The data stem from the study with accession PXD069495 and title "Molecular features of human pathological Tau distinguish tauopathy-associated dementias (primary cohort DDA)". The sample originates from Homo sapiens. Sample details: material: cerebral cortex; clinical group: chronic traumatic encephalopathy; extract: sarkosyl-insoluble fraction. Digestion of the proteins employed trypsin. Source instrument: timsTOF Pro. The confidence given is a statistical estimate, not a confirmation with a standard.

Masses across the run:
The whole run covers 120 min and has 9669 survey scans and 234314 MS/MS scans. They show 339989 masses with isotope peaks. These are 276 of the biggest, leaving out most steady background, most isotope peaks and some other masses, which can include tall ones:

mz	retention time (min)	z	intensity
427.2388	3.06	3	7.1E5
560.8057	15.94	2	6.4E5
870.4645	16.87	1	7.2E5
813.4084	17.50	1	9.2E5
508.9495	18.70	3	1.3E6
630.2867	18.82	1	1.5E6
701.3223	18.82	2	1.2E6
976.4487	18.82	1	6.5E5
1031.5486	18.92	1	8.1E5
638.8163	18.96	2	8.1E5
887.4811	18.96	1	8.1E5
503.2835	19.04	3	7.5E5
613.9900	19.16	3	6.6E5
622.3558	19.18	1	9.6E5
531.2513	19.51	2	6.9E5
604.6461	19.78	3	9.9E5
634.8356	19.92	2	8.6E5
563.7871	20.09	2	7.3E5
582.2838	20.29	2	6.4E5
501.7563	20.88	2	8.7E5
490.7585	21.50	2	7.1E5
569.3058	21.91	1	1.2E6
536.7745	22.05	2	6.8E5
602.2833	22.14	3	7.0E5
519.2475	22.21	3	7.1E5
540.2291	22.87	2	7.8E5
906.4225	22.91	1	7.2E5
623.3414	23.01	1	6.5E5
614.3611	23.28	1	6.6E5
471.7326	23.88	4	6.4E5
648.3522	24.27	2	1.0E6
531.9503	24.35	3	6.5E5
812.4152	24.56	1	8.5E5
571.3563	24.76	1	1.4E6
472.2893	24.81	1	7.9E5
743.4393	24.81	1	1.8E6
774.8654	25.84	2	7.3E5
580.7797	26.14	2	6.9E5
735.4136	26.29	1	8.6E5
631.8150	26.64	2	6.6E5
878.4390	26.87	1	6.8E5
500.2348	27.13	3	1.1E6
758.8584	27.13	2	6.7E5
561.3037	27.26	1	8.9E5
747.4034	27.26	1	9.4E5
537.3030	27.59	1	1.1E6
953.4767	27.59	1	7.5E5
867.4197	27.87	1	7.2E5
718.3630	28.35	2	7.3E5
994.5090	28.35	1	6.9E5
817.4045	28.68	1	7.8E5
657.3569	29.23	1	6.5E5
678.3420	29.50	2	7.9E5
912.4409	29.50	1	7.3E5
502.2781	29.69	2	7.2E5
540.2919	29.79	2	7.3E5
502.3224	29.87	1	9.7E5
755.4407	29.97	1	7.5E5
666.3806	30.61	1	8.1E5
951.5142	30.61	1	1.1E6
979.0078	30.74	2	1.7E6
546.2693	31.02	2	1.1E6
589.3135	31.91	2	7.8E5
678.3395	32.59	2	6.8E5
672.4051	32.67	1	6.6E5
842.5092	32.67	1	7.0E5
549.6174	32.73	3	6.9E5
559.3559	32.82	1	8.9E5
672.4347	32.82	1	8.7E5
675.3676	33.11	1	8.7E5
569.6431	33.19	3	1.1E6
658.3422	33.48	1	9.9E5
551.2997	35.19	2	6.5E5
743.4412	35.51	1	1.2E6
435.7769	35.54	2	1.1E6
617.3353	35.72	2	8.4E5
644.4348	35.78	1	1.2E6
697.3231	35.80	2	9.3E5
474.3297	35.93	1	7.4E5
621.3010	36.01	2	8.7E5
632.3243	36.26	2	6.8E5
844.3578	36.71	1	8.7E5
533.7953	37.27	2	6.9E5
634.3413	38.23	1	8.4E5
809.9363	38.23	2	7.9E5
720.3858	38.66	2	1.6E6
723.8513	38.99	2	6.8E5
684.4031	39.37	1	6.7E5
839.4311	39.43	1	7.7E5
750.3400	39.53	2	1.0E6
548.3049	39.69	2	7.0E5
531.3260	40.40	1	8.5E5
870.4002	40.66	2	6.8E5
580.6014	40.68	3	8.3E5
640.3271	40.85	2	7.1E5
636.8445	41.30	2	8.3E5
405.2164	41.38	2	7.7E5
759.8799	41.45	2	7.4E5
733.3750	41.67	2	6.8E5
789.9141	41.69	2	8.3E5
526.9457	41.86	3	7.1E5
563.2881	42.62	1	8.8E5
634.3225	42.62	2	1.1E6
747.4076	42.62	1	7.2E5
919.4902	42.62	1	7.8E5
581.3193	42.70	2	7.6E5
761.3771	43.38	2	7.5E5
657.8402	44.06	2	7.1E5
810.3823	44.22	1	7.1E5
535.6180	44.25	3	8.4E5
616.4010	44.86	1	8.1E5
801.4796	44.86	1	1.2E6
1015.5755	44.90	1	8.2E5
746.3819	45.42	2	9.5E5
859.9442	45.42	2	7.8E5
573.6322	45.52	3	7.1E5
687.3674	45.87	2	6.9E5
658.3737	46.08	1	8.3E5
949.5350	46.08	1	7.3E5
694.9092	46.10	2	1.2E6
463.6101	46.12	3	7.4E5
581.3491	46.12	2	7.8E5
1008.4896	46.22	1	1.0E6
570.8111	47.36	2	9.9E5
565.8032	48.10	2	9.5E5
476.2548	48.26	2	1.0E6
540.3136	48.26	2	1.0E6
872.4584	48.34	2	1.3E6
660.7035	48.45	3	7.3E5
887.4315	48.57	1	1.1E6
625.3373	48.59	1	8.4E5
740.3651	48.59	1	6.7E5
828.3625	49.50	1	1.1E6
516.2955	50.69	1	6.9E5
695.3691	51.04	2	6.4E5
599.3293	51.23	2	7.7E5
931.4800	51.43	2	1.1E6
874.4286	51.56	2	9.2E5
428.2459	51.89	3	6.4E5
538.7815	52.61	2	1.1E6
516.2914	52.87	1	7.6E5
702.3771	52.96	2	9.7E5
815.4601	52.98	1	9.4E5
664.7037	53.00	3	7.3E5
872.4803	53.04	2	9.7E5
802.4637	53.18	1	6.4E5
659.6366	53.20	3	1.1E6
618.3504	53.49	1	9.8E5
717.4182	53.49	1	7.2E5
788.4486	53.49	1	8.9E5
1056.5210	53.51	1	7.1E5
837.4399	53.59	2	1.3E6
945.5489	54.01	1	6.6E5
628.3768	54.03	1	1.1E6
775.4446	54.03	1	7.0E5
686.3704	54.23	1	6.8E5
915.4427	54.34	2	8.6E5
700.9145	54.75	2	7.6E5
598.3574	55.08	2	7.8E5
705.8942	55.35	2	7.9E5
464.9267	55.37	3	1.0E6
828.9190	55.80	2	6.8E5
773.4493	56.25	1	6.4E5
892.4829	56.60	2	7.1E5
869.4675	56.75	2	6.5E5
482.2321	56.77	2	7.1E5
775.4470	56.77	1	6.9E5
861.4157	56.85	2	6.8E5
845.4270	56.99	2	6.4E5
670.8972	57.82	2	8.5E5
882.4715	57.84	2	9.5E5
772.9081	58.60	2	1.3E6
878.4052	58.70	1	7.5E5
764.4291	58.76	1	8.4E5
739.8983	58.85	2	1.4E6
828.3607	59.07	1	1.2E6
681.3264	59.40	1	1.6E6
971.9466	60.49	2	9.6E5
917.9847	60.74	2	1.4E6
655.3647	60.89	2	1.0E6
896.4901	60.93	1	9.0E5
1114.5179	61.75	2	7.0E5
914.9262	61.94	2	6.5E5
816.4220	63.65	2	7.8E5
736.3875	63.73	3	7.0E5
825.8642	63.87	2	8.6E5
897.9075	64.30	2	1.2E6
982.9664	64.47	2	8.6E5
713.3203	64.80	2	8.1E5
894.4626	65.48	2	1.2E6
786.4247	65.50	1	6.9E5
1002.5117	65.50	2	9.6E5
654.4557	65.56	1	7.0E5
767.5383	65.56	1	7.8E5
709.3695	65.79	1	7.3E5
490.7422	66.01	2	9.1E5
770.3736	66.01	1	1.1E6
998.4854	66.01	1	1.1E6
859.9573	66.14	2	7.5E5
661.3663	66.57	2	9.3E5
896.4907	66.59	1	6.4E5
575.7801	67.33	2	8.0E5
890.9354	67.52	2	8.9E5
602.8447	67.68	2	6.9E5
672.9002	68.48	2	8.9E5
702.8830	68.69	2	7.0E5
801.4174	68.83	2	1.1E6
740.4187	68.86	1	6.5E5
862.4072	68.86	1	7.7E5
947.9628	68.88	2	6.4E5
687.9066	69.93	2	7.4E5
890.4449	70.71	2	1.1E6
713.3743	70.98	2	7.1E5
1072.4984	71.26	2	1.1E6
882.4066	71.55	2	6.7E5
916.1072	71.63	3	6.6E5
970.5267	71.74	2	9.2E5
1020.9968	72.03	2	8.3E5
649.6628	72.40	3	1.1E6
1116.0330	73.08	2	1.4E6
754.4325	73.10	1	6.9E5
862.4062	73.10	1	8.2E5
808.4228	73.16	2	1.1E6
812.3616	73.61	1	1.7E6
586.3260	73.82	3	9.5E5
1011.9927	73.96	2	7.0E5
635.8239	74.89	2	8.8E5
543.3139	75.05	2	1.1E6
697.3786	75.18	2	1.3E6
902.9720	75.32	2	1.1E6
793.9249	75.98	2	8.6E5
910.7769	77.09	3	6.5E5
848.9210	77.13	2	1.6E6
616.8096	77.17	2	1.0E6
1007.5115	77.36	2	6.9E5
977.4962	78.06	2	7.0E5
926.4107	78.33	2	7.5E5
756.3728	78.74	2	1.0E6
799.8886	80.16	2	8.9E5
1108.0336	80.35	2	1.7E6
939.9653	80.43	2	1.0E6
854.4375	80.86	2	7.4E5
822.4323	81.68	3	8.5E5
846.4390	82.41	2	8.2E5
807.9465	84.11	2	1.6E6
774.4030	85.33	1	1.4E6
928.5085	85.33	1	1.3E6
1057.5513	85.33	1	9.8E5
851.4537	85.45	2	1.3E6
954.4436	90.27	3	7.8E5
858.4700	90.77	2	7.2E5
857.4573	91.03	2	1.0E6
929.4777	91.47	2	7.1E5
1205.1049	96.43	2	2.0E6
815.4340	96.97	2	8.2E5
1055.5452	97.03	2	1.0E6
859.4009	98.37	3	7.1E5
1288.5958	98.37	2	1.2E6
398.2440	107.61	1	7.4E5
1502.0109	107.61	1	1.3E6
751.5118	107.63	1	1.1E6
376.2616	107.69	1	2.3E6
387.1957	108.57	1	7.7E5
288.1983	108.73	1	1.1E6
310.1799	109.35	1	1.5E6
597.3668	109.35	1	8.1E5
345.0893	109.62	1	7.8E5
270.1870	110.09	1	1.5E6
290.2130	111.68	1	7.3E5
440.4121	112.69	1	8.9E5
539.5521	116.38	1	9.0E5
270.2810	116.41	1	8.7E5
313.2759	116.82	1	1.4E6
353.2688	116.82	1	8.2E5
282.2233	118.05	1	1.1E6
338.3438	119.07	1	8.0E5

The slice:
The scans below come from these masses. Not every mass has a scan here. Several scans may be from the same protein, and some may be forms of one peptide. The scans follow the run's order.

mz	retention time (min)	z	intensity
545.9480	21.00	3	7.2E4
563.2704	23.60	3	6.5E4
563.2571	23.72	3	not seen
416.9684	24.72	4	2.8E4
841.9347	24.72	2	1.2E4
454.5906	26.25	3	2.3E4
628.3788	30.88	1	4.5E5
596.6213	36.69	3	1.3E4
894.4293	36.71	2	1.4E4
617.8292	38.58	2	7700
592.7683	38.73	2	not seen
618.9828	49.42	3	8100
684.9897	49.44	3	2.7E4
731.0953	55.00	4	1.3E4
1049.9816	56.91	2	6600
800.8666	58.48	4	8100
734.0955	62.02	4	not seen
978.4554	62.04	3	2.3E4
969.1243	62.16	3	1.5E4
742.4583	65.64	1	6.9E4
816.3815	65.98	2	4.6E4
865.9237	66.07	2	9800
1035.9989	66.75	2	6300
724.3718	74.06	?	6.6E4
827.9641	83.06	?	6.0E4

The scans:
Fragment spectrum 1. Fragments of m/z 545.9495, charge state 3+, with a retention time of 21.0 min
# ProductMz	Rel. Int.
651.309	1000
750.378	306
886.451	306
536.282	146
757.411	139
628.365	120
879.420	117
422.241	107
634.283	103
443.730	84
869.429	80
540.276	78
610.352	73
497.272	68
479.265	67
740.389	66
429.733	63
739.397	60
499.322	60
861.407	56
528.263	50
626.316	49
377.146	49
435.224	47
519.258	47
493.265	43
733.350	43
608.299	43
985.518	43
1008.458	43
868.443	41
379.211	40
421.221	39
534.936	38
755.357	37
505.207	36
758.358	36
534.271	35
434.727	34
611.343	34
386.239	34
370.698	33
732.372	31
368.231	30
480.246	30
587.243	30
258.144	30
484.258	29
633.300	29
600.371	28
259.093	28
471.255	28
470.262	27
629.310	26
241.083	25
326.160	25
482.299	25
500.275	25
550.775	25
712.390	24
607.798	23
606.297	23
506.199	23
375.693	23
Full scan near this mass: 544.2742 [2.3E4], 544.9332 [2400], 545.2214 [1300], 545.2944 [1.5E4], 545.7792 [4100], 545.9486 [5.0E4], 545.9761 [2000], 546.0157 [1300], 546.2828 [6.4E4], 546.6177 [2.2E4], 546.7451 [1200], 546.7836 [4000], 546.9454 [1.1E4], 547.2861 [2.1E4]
Labelled peaks: y3 +FQK (422.241); y4 +N (536.282); y5 +N[Deamidated] (651.309); y5(2+) (326.160); y6 +V (750.378); y6(2+) (375.693); y7 +E (879.420); y8 +E (1008.458); b3 +KKE (386.239); b4 +L (499.322); b5 +E (628.365); b6 +E (757.411); b6(2+) (379.211); b7 +E (886.451); b7(2+) (443.730); b8 +V (985.518); b8(2+) (493.265); b9(2+) +N[Deamidated] (550.775); b10(2+) +N (607.798); y2-NH3 (258.144); y4-NH3 (519.258); y5-NH3 (634.283); y6-NH3 (733.350); y7-H2O (861.407); b3-H2O (368.231); b4-NH3 (482.299); b5-H2O (610.352); b5-NH3 (611.343); b6-H2O (739.397); b6-NH3 (740.389); b6-NH3(2+) (370.698); b7-H2O (868.443); b7-NH3 (869.429); b7-H2O(2+) (434.727); b8-H2O(2+) (484.258); a5 (600.371); parent-NH3(3+) (540.276); int. EE-H2O (241.083); int. EE (259.093); int. N[Deamidated]NF (377.146); int. KELE (500.275); int. N[Deamidated]NFQ (505.207)
Match: KKELEEEVN[Deamidated]NFQK (98%)
From: Septin-11 (SEPTIN11, Q9NVA2)

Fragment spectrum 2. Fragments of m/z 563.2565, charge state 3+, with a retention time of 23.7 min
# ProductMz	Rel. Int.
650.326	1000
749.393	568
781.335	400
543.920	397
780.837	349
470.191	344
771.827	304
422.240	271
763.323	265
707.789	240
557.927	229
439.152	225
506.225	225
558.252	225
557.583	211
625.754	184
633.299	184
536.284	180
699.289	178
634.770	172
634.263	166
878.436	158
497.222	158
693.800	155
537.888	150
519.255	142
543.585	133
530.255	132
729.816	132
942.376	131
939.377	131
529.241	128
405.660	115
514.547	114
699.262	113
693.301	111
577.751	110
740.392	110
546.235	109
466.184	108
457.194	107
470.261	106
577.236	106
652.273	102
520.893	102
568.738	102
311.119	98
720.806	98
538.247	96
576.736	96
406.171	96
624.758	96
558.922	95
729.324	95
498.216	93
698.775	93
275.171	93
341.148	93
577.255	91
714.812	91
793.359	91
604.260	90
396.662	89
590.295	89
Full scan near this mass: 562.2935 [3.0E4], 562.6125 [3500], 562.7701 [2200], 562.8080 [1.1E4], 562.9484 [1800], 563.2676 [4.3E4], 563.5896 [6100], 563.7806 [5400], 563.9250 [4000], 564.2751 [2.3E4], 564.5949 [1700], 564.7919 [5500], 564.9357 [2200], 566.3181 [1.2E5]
Compared with scan 1, this peptide measures about 51.92 Da heavier. Shared peaks include scan 1's y3 and y4. Shifted by that mass, divided by the ion's charge: that scan's b9(2+) to 576.736.
Labelled peaks: y2 +QK (275.171); y3 +F (422.240); y4 +N (536.284); y5 +N (650.326); y6 +V (749.393); y7 +E (878.436); b5(2+) (341.148); b6(2+) +E (405.660); b7 +E (939.377); b7(2+) (470.191); b9(2+) +VN (576.736); y4-NH3 (519.255); y5-NH3 (633.299); y12-NH3(2+) (771.827); b6-H2O(2+) (396.662); b10-H2O(2+) (624.758); b11-NH3(2+) (698.775); parent-NH3(3+) (557.583); b9(2+) 13C (577.236)
Match: KKELEEEVNNFQK plus an iron(III) ion in place of three protons (+52.911 Da), site not determined (90%)
From: Septin-11 (SEPTIN11, Q9NVA2)

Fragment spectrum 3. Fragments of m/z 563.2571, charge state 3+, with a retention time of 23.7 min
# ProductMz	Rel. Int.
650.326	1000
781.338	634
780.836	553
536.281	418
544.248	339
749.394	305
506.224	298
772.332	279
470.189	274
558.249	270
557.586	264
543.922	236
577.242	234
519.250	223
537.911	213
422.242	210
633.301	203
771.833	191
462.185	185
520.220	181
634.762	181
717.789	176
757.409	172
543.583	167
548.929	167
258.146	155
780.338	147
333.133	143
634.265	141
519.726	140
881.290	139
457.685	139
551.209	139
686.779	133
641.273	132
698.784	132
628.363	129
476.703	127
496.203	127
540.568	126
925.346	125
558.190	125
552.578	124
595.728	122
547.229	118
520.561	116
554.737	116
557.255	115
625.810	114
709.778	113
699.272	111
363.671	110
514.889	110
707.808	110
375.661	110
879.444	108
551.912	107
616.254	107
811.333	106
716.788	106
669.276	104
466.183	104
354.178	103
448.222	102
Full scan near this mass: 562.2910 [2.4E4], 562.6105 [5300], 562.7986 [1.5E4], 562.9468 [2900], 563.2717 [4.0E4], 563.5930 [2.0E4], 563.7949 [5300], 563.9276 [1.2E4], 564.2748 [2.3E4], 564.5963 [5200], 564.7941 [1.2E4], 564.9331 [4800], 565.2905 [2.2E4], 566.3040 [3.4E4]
The same precursor as scan 2 and at about the same time. A modification may sit on another residue here, which would move the fragments between the two sites. Shared peaks include that scan's b7(2+), y3, y4, y5 and y6.
Labelled peaks: y3 +FQK (422.242); y4 +N (536.281); y5 +N (650.326); y6 +V (749.394); y7(2+) +E[Cation:Fe] (466.183); y12(2+) (780.338); y12(3+) (520.561); b5 (628.363); b6 +E (757.409); b7(2+) +E[Cation:Fe] (470.189); b8(2+) +V (519.726); y2-NH3 (258.146); y4-NH3 (519.250); y5-NH3 (633.301); y12-NH3(2+) (771.833); b11-NH3(2+) (698.784); parent-H2O(3+) (557.255); parent-NH3(3+) (557.586); y12-NH3(2+) 13C (772.332)
Match: KKELEEEVNNFQK and an iron(III) ion in place of three protons (+52.911 Da), position not fixed by the fragments (90%)
From: Septin-11 (SEPTIN11, Q9NVA2)

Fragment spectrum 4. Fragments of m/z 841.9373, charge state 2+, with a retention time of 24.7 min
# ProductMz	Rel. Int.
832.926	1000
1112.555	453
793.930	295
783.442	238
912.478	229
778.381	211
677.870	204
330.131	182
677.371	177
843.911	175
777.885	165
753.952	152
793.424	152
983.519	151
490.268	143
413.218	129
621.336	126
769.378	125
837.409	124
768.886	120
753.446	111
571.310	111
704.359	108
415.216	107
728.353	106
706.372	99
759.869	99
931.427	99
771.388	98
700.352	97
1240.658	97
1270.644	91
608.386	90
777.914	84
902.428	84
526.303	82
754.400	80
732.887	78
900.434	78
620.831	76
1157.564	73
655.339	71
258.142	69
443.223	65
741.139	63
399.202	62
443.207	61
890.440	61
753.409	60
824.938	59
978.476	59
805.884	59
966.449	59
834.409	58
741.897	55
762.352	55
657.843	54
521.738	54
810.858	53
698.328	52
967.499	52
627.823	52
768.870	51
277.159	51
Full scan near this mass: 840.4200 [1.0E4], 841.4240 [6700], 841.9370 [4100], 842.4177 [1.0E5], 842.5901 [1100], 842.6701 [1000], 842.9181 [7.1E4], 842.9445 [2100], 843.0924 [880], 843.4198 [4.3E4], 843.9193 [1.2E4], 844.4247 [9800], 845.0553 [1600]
Labelled peaks: y3 +HEK (413.218); y4 +L (526.303); y5 +E (655.339); y6 +K (783.442); y7 +E (912.478); y8 +A (983.519); y9 +E (1112.555); y10 +K (1240.658); y10(2+) (620.831); y11(2+) +L (677.371); y12(2+) +E (741.897); b3 +EAE (330.131); b4 +L (443.207); b5 +K (571.310); b6 +E (700.352); b7 +A (771.388); b8 +E (900.434); b10 +KE (1157.564); b11 +L (1270.644); b12(2+) +H (704.359); b13(2+) +E (768.886); y2-H2O (258.142); y12-H2O(2+) (732.887); b13-H2O(2+) (759.869); a4 (415.216); parent-H2O(2+) (832.926); y11(2+) 13C (677.870)
Match: EAELKEAEKELHEK (99%)
From: Septin-11 (SEPTIN11, Q9NVA2) (or a close relative)

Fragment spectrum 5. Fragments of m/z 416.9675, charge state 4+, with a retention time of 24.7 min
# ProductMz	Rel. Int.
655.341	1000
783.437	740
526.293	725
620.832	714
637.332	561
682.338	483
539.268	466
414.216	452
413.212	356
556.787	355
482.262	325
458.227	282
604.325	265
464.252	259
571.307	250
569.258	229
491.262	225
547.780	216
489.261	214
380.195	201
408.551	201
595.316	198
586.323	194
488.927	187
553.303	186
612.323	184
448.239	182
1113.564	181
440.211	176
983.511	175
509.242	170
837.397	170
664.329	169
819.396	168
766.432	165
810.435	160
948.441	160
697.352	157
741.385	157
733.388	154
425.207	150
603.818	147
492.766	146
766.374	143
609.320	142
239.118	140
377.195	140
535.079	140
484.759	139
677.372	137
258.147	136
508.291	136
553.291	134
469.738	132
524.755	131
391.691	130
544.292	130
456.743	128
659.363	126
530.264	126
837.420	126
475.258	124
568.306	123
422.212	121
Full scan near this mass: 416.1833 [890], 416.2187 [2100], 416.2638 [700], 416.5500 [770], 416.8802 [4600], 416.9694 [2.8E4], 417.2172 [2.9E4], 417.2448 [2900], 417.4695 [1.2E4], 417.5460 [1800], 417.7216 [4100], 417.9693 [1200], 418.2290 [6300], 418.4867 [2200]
Labelled peaks: y3 +HEK (413.212); y4 +L (526.293); y5 +E (655.341); y6 +K (783.437); y7(2+) +E (456.743); y8 +A (983.511); y9(2+) +E (556.787); y10(2+) +K (620.832); y10(3+) (414.216); y11(2+) +L (677.372); y12(3+) +E[Dehydrated] (488.927); b4 (425.207); b5 +K (553.303); b6 +E (682.338); b7(2+) +A (377.195); y2-H2O (258.147); y4-H2O (508.291); y5-H2O (637.332); y9-H2O(2+) (547.780); y10-NH3(2+) (612.323); b6-H2O (664.329); int. ELH (380.195); int. KEAE (458.227); int. E[Dehydrated]LKE (482.262); y12(3+) 13C (489.261)
Match: EAE[Dehydrated]LKEAEKELHEK (45%) or E[Dehydrated]AELKEAEKELHEK (45%)
Same sequence; the site is what is uncertain.
From: Septin-11 (SEPTIN11, Q9NVA2) (or a close relative)

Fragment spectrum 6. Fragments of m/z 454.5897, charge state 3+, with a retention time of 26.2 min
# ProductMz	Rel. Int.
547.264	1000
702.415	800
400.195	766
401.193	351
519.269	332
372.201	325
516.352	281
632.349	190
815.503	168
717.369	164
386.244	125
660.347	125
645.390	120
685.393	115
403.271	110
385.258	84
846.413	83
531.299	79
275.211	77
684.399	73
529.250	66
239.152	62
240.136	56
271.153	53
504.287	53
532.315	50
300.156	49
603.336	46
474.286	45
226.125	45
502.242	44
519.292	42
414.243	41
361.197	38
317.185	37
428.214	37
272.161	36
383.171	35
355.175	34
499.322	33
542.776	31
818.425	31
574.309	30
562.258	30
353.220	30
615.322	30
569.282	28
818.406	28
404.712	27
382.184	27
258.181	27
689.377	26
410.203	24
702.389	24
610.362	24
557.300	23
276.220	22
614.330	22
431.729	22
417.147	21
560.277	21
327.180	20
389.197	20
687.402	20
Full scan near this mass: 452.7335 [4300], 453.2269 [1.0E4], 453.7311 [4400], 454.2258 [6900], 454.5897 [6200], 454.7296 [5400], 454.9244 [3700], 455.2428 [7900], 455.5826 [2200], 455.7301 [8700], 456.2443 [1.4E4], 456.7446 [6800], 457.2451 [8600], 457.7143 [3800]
Labelled peaks: y2 +KK (275.211); y3 +Q (403.271); y4 +L (516.352); y5 +E (645.390); y6 +G (702.415); y7 +L (815.503); y10(2+) +NEF (603.336); b2 +RN (271.153); b3 +E (400.195); b4 +F (547.264); b5 +L (660.347); b6 +G (717.369); b7 +E (846.413); y2-NH3 (258.181); y3-H2O (385.258); y3-NH3 (386.244); y4-NH3 (499.322); y6-H2O (684.399); y6-NH3 (685.393); b3-H2O (382.184); b3-NH3 (383.171); b4-H2O (529.250); a3 (372.201); a4 (519.269); a5 (632.349); a6 (689.377); int. LGE (300.156); int. GELQ (428.214)
Match: RNEFLGELQKK (99%)
From: Septin-11 (SEPTIN11, Q9NVA2) (or a close relative)

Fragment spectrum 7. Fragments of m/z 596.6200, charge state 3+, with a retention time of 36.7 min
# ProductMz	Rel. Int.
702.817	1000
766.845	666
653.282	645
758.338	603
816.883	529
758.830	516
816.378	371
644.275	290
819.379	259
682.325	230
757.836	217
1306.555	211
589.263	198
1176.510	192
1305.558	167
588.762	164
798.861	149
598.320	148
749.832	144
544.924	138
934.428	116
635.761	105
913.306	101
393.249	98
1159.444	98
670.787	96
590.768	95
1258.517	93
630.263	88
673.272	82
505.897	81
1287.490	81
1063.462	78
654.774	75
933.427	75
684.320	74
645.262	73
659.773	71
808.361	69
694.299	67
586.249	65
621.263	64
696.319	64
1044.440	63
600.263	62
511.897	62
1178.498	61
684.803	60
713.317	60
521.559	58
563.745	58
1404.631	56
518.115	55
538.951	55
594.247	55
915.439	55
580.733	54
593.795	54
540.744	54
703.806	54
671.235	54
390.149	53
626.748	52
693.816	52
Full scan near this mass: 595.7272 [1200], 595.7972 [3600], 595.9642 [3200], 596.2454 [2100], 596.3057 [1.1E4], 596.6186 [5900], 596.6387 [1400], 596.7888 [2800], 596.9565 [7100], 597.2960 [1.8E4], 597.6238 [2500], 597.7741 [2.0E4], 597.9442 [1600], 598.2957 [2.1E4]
Labelled peaks: y3 +FVK (393.249); y5 +C[Propionamide]D (682.325); y6 +H (819.379); y7 +N (933.427); y9 +NE (1176.510); y9(2+) (588.762); y10 +E (1305.558); y10(2+) (653.282); y11 +V (1404.631); y11(2+) (702.817); y12(2+) +Q (766.845); y13(2+) +V (816.378); y10-H2O(2+) (644.275); y11-H2O(2+) (693.816); y11-NH3(2+) (694.299); y12-H2O(2+) (757.836); y12-NH3(2+) (758.338); y9(2+) 13C (589.263); y13(2+) 13C (816.883); y10 13C (1306.555)
Match: GVVQVENENHC[Propionamide]DFVK (99%)
From: Septin-11 (SEPTIN11, Q9NVA2) (or a close relative)

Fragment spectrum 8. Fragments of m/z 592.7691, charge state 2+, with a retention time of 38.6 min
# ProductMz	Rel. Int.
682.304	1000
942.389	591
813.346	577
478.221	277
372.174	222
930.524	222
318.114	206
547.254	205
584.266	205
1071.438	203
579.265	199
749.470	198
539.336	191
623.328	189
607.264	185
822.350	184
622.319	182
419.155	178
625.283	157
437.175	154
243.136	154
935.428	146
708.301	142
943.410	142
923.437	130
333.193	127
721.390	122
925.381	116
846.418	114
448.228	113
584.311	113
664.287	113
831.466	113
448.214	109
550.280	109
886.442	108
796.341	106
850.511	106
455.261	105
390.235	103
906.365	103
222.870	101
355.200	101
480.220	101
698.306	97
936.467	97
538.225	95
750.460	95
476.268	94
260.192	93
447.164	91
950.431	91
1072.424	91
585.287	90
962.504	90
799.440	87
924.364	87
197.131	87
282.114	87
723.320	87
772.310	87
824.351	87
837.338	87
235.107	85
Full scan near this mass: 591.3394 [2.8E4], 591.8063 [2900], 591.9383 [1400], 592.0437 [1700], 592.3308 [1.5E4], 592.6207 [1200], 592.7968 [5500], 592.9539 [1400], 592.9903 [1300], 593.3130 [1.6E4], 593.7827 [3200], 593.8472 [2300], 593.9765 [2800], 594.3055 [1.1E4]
Labelled peaks: y4 (478.221); y5 +F (625.283); y6 +G (682.304); y7 +M (813.346); y8 +E (942.389); y9 +E (1071.438); b2 +LE (243.136); b3 +E (372.174); b8 (950.431); y6-H2O (664.287); int. EMG (318.114); int. GFK (333.193)
Match: LEEMGFKDTD (99%)
From: Septin-11 (SEPTIN11, Q9NVA2) (or a close relative)

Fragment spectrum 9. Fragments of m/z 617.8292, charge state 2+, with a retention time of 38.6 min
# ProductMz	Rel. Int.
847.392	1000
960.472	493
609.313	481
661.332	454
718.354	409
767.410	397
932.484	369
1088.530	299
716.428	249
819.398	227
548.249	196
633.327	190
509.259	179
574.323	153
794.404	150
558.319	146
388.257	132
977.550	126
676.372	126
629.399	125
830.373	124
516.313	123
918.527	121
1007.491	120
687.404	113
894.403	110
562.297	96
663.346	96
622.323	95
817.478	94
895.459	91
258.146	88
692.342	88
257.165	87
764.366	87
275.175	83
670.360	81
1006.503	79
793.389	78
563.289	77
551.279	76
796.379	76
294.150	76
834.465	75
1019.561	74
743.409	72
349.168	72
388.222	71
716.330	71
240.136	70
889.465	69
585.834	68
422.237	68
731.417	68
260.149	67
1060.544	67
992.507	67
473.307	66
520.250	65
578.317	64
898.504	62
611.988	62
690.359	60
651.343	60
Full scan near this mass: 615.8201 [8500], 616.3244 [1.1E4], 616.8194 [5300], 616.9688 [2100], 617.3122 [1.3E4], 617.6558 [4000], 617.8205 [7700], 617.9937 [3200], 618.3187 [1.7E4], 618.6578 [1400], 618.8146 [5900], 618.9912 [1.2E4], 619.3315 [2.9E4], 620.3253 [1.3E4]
Labelled peaks: y2 +QK (275.175); y3 +L (388.257); y5 +GE (574.323); y6 +L (687.404); y7 +F (834.465); b4 (548.249); b5 +L (661.332); b6 +G (718.354); b7 +E (847.392); b8 +L (960.472); b9 +Q (1088.530); y2-NH3 (258.146); y9-H2O (1060.544); b7-NH3 (830.373); a4 (520.250); a6 (690.359); a7 (819.398); a8 (932.484); parent-NH3(2+) (609.313)
Match: RN[Deamidated]EFLGELQK (98%)
From: Septin-11 (SEPTIN11, Q9NVA2) (or a close relative)

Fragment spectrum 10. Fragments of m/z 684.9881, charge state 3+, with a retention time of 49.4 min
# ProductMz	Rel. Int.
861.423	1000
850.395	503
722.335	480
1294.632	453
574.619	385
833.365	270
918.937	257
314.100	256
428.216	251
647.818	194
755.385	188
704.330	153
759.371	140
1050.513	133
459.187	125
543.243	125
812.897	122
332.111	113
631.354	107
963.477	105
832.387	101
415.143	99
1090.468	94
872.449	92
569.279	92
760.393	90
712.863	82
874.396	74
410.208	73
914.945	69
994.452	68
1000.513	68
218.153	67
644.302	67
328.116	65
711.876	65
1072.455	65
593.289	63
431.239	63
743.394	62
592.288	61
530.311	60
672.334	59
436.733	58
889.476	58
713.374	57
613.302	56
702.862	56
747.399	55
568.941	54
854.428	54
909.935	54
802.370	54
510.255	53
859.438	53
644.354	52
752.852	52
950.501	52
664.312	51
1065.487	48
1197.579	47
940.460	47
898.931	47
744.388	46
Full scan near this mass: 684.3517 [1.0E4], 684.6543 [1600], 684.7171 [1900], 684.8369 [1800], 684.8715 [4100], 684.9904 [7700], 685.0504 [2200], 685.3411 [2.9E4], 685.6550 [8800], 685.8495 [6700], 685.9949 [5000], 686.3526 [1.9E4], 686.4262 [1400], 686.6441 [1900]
Labelled peaks: y2 +AK (218.153); y4 +YE (510.255); y5 +T[Dehydrated] (593.289); y6 +E (722.335); y7 +Q (850.395); y8 +L (963.477); y9 +S (1050.513); y10 +F (1197.579); y11 +P (1294.632); y11(2+) (647.818); y13(2+) +SK (755.385); y14(2+) +D (812.897); y15(2+) +P (861.423); y15(3+) (574.619); y16(2+) +D (918.937); b3 +DTD (332.111); b10 (1090.468); y6-H2O (704.330); y7-H2O (832.387); y7-NH3 (833.365); y12-H2O(2+) (702.862); y16-H2O(2+) (909.935); b3-H2O (314.100); b10-H2O (1072.455); int. DPD (328.116); int. DPDS (415.143); int. PDSK (428.216); int. PDSKPF (672.334)
Match: DTDPDSKPFSLQET[Dehydrated]YEAK (75%) or DTDPDSKPFSLQE[Dehydrated]TYEAK (10%)
Same sequence; the site is what is uncertain.
From: Septin-11 (SEPTIN11, Q9NVA2) (or a close relative)

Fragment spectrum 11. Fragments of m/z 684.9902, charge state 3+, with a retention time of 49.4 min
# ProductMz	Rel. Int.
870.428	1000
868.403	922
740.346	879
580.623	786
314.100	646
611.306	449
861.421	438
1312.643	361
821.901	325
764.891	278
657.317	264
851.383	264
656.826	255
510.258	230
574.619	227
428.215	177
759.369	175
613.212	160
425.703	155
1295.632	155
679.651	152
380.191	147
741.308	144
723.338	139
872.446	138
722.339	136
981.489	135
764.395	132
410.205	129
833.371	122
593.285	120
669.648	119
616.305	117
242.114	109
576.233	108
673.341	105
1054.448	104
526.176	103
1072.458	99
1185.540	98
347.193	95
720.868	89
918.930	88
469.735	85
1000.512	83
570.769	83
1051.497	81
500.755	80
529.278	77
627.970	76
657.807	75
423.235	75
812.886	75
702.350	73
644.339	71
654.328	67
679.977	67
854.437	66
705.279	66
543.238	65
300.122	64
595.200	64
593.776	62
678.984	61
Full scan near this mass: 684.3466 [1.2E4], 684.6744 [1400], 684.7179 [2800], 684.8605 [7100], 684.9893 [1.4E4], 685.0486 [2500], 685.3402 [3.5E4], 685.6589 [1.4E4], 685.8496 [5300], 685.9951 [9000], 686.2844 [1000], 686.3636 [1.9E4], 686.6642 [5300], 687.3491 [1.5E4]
Labelled peaks: y3 +EAK (347.193); y4 +Y (510.258); y5 +T (611.306); y6 +E (740.346); y7 +Q (868.403); y8 +L (981.489); y11 +PFS (1312.643); y11(2+) (656.826); y12(2+) +K (720.868); y13(2+) +S (764.395); y14(2+) +D (821.901); y15(2+) +P (870.428); y15(3+) (580.623); y16(2+) +D[Dehydrated] (918.930); b3 +DTD[Dehydrated] (314.100); b5 +PD (526.176); b6 +S (613.212); b7 +K (741.308); b10 +PFS (1072.458); b11 +L (1185.540); b11(2+) (593.285); b12(2+) +Q (657.317); y6-H2O (722.339); y7-NH3 (851.383); y7-H2O(2+) (425.703); y9-NH3 (1051.497); y11-NH3 (1295.632); y14-H2O(2+) (812.886); y15-H2O(2+) (861.421); b6-H2O (595.200); b10-H2O (1054.448); parent-H2O(3+) (678.984); int. PDS (300.122); int. PDSK (428.215); int. PFSLQE (702.350)
Match: DTD[Dehydrated]PDSKPFSLQETYEAK (45%) or DT[Dehydrated]DPDSKPFSLQETYEAK (20%) or D[Dehydrated]TDPDSKPFSLQETYEAK (15%) or DTDPD[Dehydrated]SKPFSLQETYEAK (10%)
Same sequence; the site is what is uncertain.
From: Septin-11 (SEPTIN11, Q9NVA2) (or a close relative)

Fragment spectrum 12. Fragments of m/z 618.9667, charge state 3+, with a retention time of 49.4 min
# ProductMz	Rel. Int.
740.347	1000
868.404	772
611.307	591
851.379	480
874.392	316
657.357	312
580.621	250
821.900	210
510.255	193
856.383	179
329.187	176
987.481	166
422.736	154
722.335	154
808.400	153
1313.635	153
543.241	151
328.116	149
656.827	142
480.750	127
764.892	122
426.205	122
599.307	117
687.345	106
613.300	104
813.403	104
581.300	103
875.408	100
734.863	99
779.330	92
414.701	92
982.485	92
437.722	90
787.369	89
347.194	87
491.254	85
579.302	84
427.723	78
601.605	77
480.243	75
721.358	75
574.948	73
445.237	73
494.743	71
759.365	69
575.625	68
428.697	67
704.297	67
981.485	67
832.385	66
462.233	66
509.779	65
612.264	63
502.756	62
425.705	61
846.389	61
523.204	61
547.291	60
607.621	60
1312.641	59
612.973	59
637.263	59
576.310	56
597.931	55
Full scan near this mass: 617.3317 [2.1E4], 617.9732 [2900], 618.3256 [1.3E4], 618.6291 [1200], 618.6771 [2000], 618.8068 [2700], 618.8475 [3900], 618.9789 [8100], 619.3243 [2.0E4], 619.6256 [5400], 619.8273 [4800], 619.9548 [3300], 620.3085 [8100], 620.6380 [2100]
Labelled peaks: y3 +EAK (347.194); y4 +Y (510.255); y5 +T (611.307); y6 +E (740.347); y7 +Q (868.404); y8 +L (981.485); y8(2+) (491.254); y11 +PFS (1312.641); y11(2+) (656.827); y14(2+) +DSK (821.900); y15(3+) +P (580.621); b3 +DPD (328.116); b5 +SK (543.241); b7 +PF (787.369); b8 +S (874.392); b9 +L (987.481); y3-H2O (329.187); y6-H2O (722.335); y7-NH3 (851.379); y7-H2O(2+) (425.705); y14-NH3(2+) (813.403); b8-H2O (856.383); b8-H2O(2+) (428.697); b15-NH3(2+) (846.389); a7 (759.365); int. ETYE (523.204)
Match: DPDSKPFSLQETYEAK (99%)
From: Septin-11 (SEPTIN11, Q9NVA2) (or a close relative)

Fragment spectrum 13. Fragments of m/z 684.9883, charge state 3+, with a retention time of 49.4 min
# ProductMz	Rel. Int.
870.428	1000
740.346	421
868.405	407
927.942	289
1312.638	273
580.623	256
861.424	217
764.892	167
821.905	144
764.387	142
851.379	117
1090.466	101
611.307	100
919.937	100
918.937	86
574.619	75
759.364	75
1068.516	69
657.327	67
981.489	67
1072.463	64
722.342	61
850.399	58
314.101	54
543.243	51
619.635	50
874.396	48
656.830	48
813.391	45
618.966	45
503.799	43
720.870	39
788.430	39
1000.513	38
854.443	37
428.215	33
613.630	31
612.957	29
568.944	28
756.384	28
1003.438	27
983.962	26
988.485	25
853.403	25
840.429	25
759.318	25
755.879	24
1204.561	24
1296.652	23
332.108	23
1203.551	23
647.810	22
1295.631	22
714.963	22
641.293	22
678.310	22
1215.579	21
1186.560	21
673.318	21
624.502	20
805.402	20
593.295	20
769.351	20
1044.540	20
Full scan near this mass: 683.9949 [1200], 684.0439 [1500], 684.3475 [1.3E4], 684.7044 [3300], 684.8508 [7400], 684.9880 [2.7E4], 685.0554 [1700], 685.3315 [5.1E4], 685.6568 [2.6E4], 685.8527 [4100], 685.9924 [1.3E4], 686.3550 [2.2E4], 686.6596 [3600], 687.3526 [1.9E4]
Labelled peaks: y5 (611.307); y6 +E (740.346); y7 +Q (868.405); y8 +L (981.489); y9 +S (1068.516); y10 +F (1215.579); y11 +P (1312.638); y11(2+) (656.830); y12(2+) +K (720.870); y13(2+) +S (764.387); y14(2+) +D (821.905); y15(2+) +P (870.428); y15(3+) (580.623); y16(2+) +D (927.942); y16(3+) (618.966); b3 +DT[Dehydrated]D (314.101); b10 (1072.463); y5-H2O (593.295); y6-H2O (722.342); y7-H2O (850.399); y7-NH3 (851.379); y11-NH3 (1295.631); y11-H2O(2+) (647.810); y13-NH3(2+) (755.879); y14-NH3(2+) (813.391); y15-H2O(2+) (861.424); y16-H2O(2+) (918.937); int. PDSK (428.215); y11(2+) 13C (657.327); y13-NH3(2+) 13C (756.384); y13(2+) 13C (764.892)
Match: DT[Dehydrated]DPDSKPFSLQETYEAK (45%) or D[Dehydrated]TDPDSKPFSLQETYEAK (25%) or DTD[Dehydrated]PDSKPFSLQETYEAK (15%)
Same sequence; the site is what is uncertain.
From: Septin-11 (SEPTIN11, Q9NVA2) (or a close relative)

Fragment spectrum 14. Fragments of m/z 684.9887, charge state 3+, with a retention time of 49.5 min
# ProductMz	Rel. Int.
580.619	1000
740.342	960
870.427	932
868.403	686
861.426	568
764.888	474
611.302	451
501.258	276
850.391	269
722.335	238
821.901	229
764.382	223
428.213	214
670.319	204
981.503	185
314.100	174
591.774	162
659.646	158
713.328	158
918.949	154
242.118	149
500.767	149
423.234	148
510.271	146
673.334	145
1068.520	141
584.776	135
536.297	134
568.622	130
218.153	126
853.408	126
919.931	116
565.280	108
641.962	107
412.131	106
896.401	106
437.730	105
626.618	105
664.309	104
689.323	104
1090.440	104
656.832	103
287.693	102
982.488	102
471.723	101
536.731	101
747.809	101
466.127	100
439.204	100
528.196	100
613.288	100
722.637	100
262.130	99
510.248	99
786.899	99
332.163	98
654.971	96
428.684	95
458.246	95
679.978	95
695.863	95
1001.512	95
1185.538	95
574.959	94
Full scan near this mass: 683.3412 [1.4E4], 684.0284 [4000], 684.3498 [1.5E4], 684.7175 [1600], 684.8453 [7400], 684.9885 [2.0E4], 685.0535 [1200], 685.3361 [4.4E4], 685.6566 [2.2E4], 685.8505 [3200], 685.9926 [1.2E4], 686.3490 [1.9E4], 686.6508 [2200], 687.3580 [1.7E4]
Labelled peaks: y2 +AK (218.153); y4 +YE (510.248); y5 +T (611.302); y6 +E (740.342); y7 +Q (868.403); y8 +L (981.503); y9 +S (1068.520); y11(2+) +PF (656.832); y13(2+) +SK (764.382); y14(2+) +D (821.901); y15(2+) +P (870.427); y15(3+) (580.619); y16(2+) +D[Dehydrated] (918.949); b3 +DTD[Dehydrated] (314.100); b10(2+) (536.731); b11 +L (1185.538); y6-H2O (722.335); y7-H2O (850.391); y15-H2O(2+) (861.426); int. PFS (332.163); int. PDSK (428.213)
Match: DTD[Dehydrated]PDSKPFSLQETYEAK (45%) or DT[Dehydrated]DPDSKPFSLQETYEAK (25%) or D[Dehydrated]TDPDSKPFSLQETYEAK (15%)
Same sequence; the site is what is uncertain.
From: Septin-11 (SEPTIN11, Q9NVA2) (or a close relative)

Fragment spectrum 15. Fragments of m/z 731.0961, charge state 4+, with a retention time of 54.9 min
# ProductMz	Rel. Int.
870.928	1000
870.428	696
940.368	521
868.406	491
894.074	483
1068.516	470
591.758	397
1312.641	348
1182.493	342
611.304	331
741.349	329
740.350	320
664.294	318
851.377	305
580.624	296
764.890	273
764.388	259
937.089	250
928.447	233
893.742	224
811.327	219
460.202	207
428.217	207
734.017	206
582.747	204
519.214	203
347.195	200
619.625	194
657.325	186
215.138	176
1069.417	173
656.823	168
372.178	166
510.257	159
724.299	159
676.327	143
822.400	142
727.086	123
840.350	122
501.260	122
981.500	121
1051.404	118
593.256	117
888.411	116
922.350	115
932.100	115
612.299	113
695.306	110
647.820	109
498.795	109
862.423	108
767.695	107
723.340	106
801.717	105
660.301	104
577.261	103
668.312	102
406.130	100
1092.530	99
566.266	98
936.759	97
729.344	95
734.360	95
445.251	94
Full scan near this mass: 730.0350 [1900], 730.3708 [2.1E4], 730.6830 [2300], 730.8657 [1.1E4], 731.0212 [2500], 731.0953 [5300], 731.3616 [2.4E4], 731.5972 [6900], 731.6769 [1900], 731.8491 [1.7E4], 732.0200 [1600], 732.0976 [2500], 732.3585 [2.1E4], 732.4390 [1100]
Relative to scan 12, the neutral mass is about 1066.48 Da heavier. Recurring here: scan 12's y4, y5, y6, y7, y8, y11, y11(2+) and y15(3+).
Labelled peaks: y3 +EAK (347.195); y4 +Y (510.257); y5 +T (611.304); y6 +E (740.350); y7 +Q (868.406); y8 +L (981.500); y9 +S (1068.516); y11 +PF (1312.641); y11(2+) (656.823); y13(2+) +SK (764.388); y15(2+) +PD (870.428); y15(3+) (580.624); y21(3+) (801.717); y23(3+) +EM[Oxidation] (893.742); y24(3+) +E (936.759); b3 +LEE (372.178); b4 +M[Oxidation] (519.214); b10 (1182.493); b10(2+) (591.758); y7-NH3 (851.377); y11-H2O(2+) (647.820); b10-H2O(2+) (582.747); a2 (215.138); int. EEM[Oxidation] (406.130); int. PDSK (428.217); int. KDTD (460.202); y11(2+) 13C (657.325); y13(2+) 13C (764.890); y15(2+) 13C (870.928); y23(3+) 13C (894.074); y24(3+) 13C (937.089)
Match: LEEM[Oxidation]GFKDTDPDSKPFSLQETYEAK (99%)
From: Septin-11 (SEPTIN11, Q9NVA2) (or a close relative)

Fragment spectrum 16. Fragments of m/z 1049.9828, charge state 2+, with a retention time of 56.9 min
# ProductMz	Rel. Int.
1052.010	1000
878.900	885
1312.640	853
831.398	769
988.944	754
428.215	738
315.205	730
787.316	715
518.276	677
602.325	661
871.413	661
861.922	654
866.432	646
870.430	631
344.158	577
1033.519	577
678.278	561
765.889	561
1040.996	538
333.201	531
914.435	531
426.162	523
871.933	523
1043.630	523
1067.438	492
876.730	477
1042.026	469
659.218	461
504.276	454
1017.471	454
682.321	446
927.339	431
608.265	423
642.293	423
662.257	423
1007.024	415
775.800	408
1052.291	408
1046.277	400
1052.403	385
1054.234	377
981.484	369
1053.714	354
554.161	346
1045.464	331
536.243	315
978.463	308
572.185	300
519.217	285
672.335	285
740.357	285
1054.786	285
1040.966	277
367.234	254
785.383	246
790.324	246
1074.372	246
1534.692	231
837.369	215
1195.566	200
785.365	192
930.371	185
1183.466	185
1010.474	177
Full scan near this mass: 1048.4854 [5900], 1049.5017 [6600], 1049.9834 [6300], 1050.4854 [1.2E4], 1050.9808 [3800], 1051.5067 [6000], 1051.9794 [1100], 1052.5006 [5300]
Labelled peaks: y6 (740.357); y8 +LQ (981.484); y11 +PFS (1312.640); y15(2+) (870.430); y17(2+) +TD (978.463); b5 (572.185); b6 +S (659.218); b7 +K (787.316); y15-NH3(2+) (861.922); parent-H2O(2+) (1040.966)
Match: [Formyl]-DTDPDSKPFSLQETYEAK (35%)
From: Septin-11 (SEPTIN11, Q9NVA2) (or a close relative), if the peptide is right

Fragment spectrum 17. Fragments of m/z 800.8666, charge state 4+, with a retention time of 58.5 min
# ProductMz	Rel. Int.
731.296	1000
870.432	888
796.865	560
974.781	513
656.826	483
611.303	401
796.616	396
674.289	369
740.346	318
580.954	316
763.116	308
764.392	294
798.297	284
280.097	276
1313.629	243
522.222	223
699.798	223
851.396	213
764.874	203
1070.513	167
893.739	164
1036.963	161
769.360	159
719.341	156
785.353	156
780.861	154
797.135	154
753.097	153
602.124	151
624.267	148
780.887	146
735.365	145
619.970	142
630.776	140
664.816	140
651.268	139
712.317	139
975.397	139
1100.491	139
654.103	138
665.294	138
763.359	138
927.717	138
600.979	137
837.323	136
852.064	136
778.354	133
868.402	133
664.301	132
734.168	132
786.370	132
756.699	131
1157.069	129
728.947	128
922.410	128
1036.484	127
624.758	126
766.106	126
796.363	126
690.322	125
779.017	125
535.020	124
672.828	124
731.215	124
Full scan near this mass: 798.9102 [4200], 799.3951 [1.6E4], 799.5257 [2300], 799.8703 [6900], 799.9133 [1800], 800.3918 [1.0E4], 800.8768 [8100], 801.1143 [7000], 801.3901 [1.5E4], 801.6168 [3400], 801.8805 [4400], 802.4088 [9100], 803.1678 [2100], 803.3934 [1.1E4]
Labelled peaks: y5 (611.303); y6 +E (740.346); y7 +Q (868.402); y11(2+) (656.826); y13(2+) +SK (764.392); y15(2+) +PD (870.432); y23(3+) (893.739); y26(4+) +KLE (763.116); b2 +C[Trioxidation]K (280.097); b4 +LE (522.222); b5 +E (651.268); b6 +M[Oxidation] (798.297); b12(2+) (731.296); b14(2+) +PD (837.323); b20(3+) (778.354); parent-H2O(4+) (796.363); parent-NH3(4+) (796.616); parent-NH3(4+) 13C (796.865)
Match: C[Trioxidation]KLEEM[Oxidation]GFKDTDPDSKPFSLQETYEAK (40%)
From: Septin-11 (SEPTIN11, Q9NVA2) (or a close relative), if the peptide is right

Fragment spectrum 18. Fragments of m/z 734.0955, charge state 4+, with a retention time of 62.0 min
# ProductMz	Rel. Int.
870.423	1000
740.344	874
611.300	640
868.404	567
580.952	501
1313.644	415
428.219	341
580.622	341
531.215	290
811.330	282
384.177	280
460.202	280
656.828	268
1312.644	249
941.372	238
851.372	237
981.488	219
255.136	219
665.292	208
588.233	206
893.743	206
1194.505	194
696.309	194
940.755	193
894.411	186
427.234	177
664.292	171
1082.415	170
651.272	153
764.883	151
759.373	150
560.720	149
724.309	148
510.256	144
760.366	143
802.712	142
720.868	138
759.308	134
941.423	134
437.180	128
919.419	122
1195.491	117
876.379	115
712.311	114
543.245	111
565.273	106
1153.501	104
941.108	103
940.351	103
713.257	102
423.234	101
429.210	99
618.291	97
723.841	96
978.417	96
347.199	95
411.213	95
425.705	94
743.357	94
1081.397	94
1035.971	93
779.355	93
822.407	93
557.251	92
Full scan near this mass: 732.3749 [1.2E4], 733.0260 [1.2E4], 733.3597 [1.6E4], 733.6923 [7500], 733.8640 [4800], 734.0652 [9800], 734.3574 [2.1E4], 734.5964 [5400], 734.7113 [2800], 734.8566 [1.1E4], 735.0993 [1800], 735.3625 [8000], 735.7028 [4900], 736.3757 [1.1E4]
Against scan 15, the neutral mass is about 12.00 Da heavier. The peaks in common include that scan's y5, y6, y7, y8, y11, y11(2+), y15(2+) and y15(3+). Shifted by that mass: that scan's b4 to 531.215, b10 to 1194.505.
Labelled peaks: y3 +EAK (347.199); y4 +Y (510.256); y5 +T (611.300); y6 +E (740.344); y7 +Q (868.404); y8 +L (981.488); y11 +PFS (1312.644); y11(2+) (656.828); y12(2+) +K (720.868); y15(2+) +PDS (870.423); y15(3+) (580.622); y18(2+) +DTD (1035.971); b4 (531.215); b5 +G (588.233); b8 +FKD (978.417); b10 +TD (1194.505); y7-NH3 (851.372); y7-H2O(2+) (425.705); y16-NH3(2+) (919.419); b20-NH3(2+) (1153.501); int. KDTD (460.202); y15(3+) 13C (580.952)
Match: [Formyl]-LEEMGFKDTDPDSKPFSLQETYEAK (85%)
From: Septin-11 (SEPTIN11, Q9NVA2) (or a close relative)

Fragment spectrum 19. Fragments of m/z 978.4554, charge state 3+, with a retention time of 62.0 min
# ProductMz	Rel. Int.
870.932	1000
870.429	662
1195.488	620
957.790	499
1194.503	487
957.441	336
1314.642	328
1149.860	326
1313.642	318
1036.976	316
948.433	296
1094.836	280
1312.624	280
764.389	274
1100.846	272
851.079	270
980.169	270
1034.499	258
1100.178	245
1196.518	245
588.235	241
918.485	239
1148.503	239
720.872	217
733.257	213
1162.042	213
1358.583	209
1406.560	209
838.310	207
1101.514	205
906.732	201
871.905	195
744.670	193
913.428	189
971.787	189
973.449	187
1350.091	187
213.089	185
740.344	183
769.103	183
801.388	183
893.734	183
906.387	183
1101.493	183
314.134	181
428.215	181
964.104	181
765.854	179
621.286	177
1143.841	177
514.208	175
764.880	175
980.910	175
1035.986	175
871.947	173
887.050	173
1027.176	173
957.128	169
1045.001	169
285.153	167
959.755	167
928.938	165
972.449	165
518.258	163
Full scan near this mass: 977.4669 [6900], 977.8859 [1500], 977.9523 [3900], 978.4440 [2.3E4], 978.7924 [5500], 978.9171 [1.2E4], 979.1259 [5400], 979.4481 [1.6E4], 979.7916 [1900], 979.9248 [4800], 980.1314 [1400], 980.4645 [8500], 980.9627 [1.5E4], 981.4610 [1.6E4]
Labelled peaks: y6 (740.344); y11 (1312.624); y12(2+) +K (720.872); y13(2+) +S (764.389); y15(2+) +PD (870.429); y18(2+) +DTD (1035.986); b5 (588.235); b10 (1194.503); b12 +PD (1406.560); b20(2+) (1162.042); b23(2+) +TYE (1358.583); b23-NH3(2+) (1350.091); parent-H2O(3+) (972.449); int. TDP (314.134); int. PDSK (428.215); y15(2+) 13C (870.932)
Match: [Formyl]-LEEMGFKDTDPDSKPFSLQETYEAK (30%)
From: Septin-11 (SEPTIN11, Q9NVA2) (or a close relative), if the peptide is right

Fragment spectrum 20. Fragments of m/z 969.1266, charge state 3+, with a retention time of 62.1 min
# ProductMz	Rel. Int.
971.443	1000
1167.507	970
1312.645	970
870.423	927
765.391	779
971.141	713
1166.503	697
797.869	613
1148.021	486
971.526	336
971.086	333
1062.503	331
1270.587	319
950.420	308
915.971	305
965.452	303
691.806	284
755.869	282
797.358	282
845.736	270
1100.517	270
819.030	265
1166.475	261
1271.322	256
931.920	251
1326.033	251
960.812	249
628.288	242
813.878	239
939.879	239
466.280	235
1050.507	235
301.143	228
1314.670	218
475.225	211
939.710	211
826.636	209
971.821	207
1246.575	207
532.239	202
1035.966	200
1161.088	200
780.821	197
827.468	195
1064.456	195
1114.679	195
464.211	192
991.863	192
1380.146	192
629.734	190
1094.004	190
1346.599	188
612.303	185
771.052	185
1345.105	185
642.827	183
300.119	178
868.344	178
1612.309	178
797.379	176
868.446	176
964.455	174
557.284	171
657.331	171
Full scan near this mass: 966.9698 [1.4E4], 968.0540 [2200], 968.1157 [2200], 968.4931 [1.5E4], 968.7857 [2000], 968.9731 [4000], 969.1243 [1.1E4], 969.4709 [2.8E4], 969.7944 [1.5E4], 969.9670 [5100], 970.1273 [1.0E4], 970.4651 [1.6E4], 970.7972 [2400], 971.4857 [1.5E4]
Compared with scan 15, this peptide measures about 16.00 Da lighter. Recurring here: that scan's y11 and y15(2+). Shifted by that mass: that scan's b10 to 1166.503.
Labelled peaks: y11 (1312.645); y15(2+) (870.423); y18(2+) +DTD (1035.966); b8 (950.420); b10 +TD (1166.503); b14(2+) (797.358); b20(2+) (1148.021); b24(2+) (1380.146); y8-NH3 (964.455); y9-H2O (1050.507); y13-NH3(2+) (755.869); int. PDS (300.119); b10 13C (1167.507)
Match: LEEMGFKDTDPDSKPFSLQETYEAK (90%)
From: Septin-11 (SEPTIN11, Q9NVA2) (or a close relative)

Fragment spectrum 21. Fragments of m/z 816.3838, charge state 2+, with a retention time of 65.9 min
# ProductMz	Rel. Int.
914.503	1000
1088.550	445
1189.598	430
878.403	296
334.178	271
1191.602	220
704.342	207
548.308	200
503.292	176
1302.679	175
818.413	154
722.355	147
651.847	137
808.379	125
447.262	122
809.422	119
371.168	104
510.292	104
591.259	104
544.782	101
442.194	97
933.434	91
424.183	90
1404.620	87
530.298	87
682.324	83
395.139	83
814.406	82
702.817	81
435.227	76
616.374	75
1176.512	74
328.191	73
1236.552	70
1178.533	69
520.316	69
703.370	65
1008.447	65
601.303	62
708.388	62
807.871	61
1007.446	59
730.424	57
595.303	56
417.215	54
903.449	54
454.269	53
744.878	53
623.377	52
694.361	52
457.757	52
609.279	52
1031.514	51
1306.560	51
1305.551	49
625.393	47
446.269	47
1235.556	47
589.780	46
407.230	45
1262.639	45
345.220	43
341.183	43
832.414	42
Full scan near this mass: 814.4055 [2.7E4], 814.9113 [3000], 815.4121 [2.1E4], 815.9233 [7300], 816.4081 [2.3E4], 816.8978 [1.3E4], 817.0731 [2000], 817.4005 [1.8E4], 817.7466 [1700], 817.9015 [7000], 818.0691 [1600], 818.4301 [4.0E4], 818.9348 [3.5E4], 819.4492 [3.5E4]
Against scan 7, this peptide measures about 156.09 Da lighter. Recurring here: scan 7's y5, y7, y9, y10, y11 and y11(2+).
Labelled peaks: y5 (682.324); y7 +NH (933.434); y9 +NE (1176.512); y10 +E (1305.551); y11 +V (1404.620); y11(2+) (702.817); parent-NH3(2+) (807.871); y10 13C (1306.560)
Match: VQVENENHC[Propionamide]DFVK (75%)
From: Septin-11 (SEPTIN11, Q9NVA2) (or a close relative), if the peptide is right

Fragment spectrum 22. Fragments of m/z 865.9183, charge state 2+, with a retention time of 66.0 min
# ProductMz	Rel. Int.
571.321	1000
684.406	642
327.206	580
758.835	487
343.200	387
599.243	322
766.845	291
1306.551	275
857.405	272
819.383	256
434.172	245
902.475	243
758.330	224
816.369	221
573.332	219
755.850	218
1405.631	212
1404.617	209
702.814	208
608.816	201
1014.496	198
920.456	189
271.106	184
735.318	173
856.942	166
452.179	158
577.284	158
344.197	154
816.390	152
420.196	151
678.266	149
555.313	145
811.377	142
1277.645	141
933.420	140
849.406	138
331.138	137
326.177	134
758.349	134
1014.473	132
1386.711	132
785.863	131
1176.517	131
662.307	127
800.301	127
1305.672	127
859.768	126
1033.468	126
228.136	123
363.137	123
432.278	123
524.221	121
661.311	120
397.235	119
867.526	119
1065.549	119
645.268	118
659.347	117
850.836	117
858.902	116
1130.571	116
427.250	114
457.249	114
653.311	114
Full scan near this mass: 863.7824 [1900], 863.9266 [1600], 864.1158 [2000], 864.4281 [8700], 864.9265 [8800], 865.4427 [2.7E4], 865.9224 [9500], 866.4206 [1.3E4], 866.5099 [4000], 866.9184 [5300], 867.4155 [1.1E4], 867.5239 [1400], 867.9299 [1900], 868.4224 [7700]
Relative to scan 7, the neutral mass is about 57.02 Da lighter. Recurring here: scan 7's y6, y7, y9, y11, y11(2+), y12(2+) and y13(2+).
Labelled peaks: y6 (819.383); y7 +N (933.420); y9 +NE (1176.517); y11 +VE (1404.617); y11(2+) (702.814); y12(2+) +Q (766.845); y13(2+) +V (816.369); b3 +VVQ (327.206); b5 +VE (555.313); y12-NH3(2+) (758.330); parent-NH3(2+) (857.405); y11 13C (1405.631)
Match: VVQVENENHC[Propionamide]DFVK (60%)
From: Septin-11 (SEPTIN11, Q9NVA2) (or a close relative), if the peptide is right

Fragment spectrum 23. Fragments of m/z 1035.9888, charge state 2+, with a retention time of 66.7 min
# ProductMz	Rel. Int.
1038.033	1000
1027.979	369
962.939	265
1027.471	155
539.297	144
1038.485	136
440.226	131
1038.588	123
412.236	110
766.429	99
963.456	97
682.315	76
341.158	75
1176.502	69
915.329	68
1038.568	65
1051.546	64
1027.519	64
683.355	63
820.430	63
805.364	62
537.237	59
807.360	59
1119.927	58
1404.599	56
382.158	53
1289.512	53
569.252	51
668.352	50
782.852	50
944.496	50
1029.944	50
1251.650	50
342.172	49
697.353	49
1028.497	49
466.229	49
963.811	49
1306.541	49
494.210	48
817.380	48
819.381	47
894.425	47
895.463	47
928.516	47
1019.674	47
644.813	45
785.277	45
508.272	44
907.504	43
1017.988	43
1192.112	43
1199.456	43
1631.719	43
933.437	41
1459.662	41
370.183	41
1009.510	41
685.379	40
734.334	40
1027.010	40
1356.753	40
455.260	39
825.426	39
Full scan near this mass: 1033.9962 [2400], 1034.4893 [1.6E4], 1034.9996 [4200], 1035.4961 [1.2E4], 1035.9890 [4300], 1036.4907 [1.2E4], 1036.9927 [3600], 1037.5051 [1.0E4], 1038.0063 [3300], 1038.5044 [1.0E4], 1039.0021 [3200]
Relative to scan 7, the neutral mass is about 283.12 Da heavier. Shared peaks include scan 7's y5, y6, y7 and y9.
Labelled peaks: y4 (508.272); y5 +C[Propionamide] (682.315); y6 +H (819.381); y7 +N (933.437); y9 +NE (1176.502); y11 +VE (1404.599); y13 +VQ (1631.719); y15(2+) +GV (894.425); b3 +PWG (341.158); b4 +V (440.226); b5 +V (539.297); b7 +QV (766.429); b8 +E (895.463); b9 +N (1009.510); b16(2+) (962.939); y13-H2O(2+) (807.360); parent-NH3(2+) (1027.471); parent-NH3(2+) 13C (1027.979)
Match: PWGVVQVENENHC[Propionamide]DFVK (99%)
From: Septin-11 (SEPTIN11, Q9NVA2) (or a close relative)

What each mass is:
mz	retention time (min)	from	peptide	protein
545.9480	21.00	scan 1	KKELEEEVN[Deamidated]NFQK	SEPTIN11
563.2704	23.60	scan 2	KKELEEEVNNFQK, carrying an iron(III) ion in place of three protons (+52.911 Da) at an undetermined site	SEPTIN11
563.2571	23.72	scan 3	KKELEEEVNNFQK with an iron(III) ion in place of three protons (+52.911 Da); the site is not settled	SEPTIN11
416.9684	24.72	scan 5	EAE[Dehydrated]LKEAEKELHEK (site uncertain)	SEPTIN11 (or a close relative)
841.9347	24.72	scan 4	EAELKEAEKELHEK	SEPTIN11 (or a close relative)
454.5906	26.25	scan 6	RNEFLGELQKK	SEPTIN11 (or a close relative)
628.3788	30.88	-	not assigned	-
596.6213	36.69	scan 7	GVVQVENENHC[Propionamide]DFVK	SEPTIN11 (or a close relative)
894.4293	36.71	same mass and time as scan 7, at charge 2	GVVQVENENHC[Propionamide]DFVK	SEPTIN11 (or a close relative)
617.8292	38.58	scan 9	RN[Deamidated]EFLGELQK	SEPTIN11 (or a close relative)
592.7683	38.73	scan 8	LEEMGFKDTD	SEPTIN11 (or a close relative)
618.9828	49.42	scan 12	DPDSKPFSLQETYEAK	SEPTIN11 (or a close relative)
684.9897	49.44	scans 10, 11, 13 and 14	DTDPDSKPFSLQET[Dehydrated]YEAK (site uncertain)	SEPTIN11 (or a close relative)
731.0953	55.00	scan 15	LEEM[Oxidation]GFKDTDPDSKPFSLQETYEAK	SEPTIN11 (or a close relative)
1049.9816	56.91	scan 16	[Formyl]-DTDPDSKPFSLQETYEAK (only a guess)	SEPTIN11 (or a close relative), if the peptide is right
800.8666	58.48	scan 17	C[Trioxidation]KLEEM[Oxidation]GFKDTDPDSKPFSLQETYEAK (only a guess)	SEPTIN11 (or a close relative), if the peptide is right
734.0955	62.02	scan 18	[Formyl]-LEEMGFKDTDPDSKPFSLQETYEAK	SEPTIN11 (or a close relative)
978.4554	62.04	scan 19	[Formyl]-LEEMGFKDTDPDSKPFSLQETYEAK (only a guess)	SEPTIN11 (or a close relative), if the peptide is right
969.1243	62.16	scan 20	LEEMGFKDTDPDSKPFSLQETYEAK	SEPTIN11 (or a close relative)
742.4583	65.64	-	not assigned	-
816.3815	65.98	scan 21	VQVENENHC[Propionamide]DFVK (uncertain)	SEPTIN11 (or a close relative), if the peptide is right
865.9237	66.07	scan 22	VVQVENENHC[Propionamide]DFVK (uncertain)	SEPTIN11 (or a close relative), if the peptide is right
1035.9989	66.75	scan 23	PWGVVQVENENHC[Propionamide]DFVK	SEPTIN11 (or a close relative)
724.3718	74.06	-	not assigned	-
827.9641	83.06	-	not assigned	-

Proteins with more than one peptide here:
- Scans 1, 2, 3, 4, 5, 6, 7, 8, 9, 10, 11, 12, 13, 14, 15, 18, 20 and 23: 10 peptides of Septin-11 (SEPTIN11, Q9NVA2). These scans cover residues 256-272, 302-337, 353-366 and 385-397 of its 429 residues. 9 of the peptides could also come from a close relative. Scans 16, 17, 19, 21 and 22 may belong here too.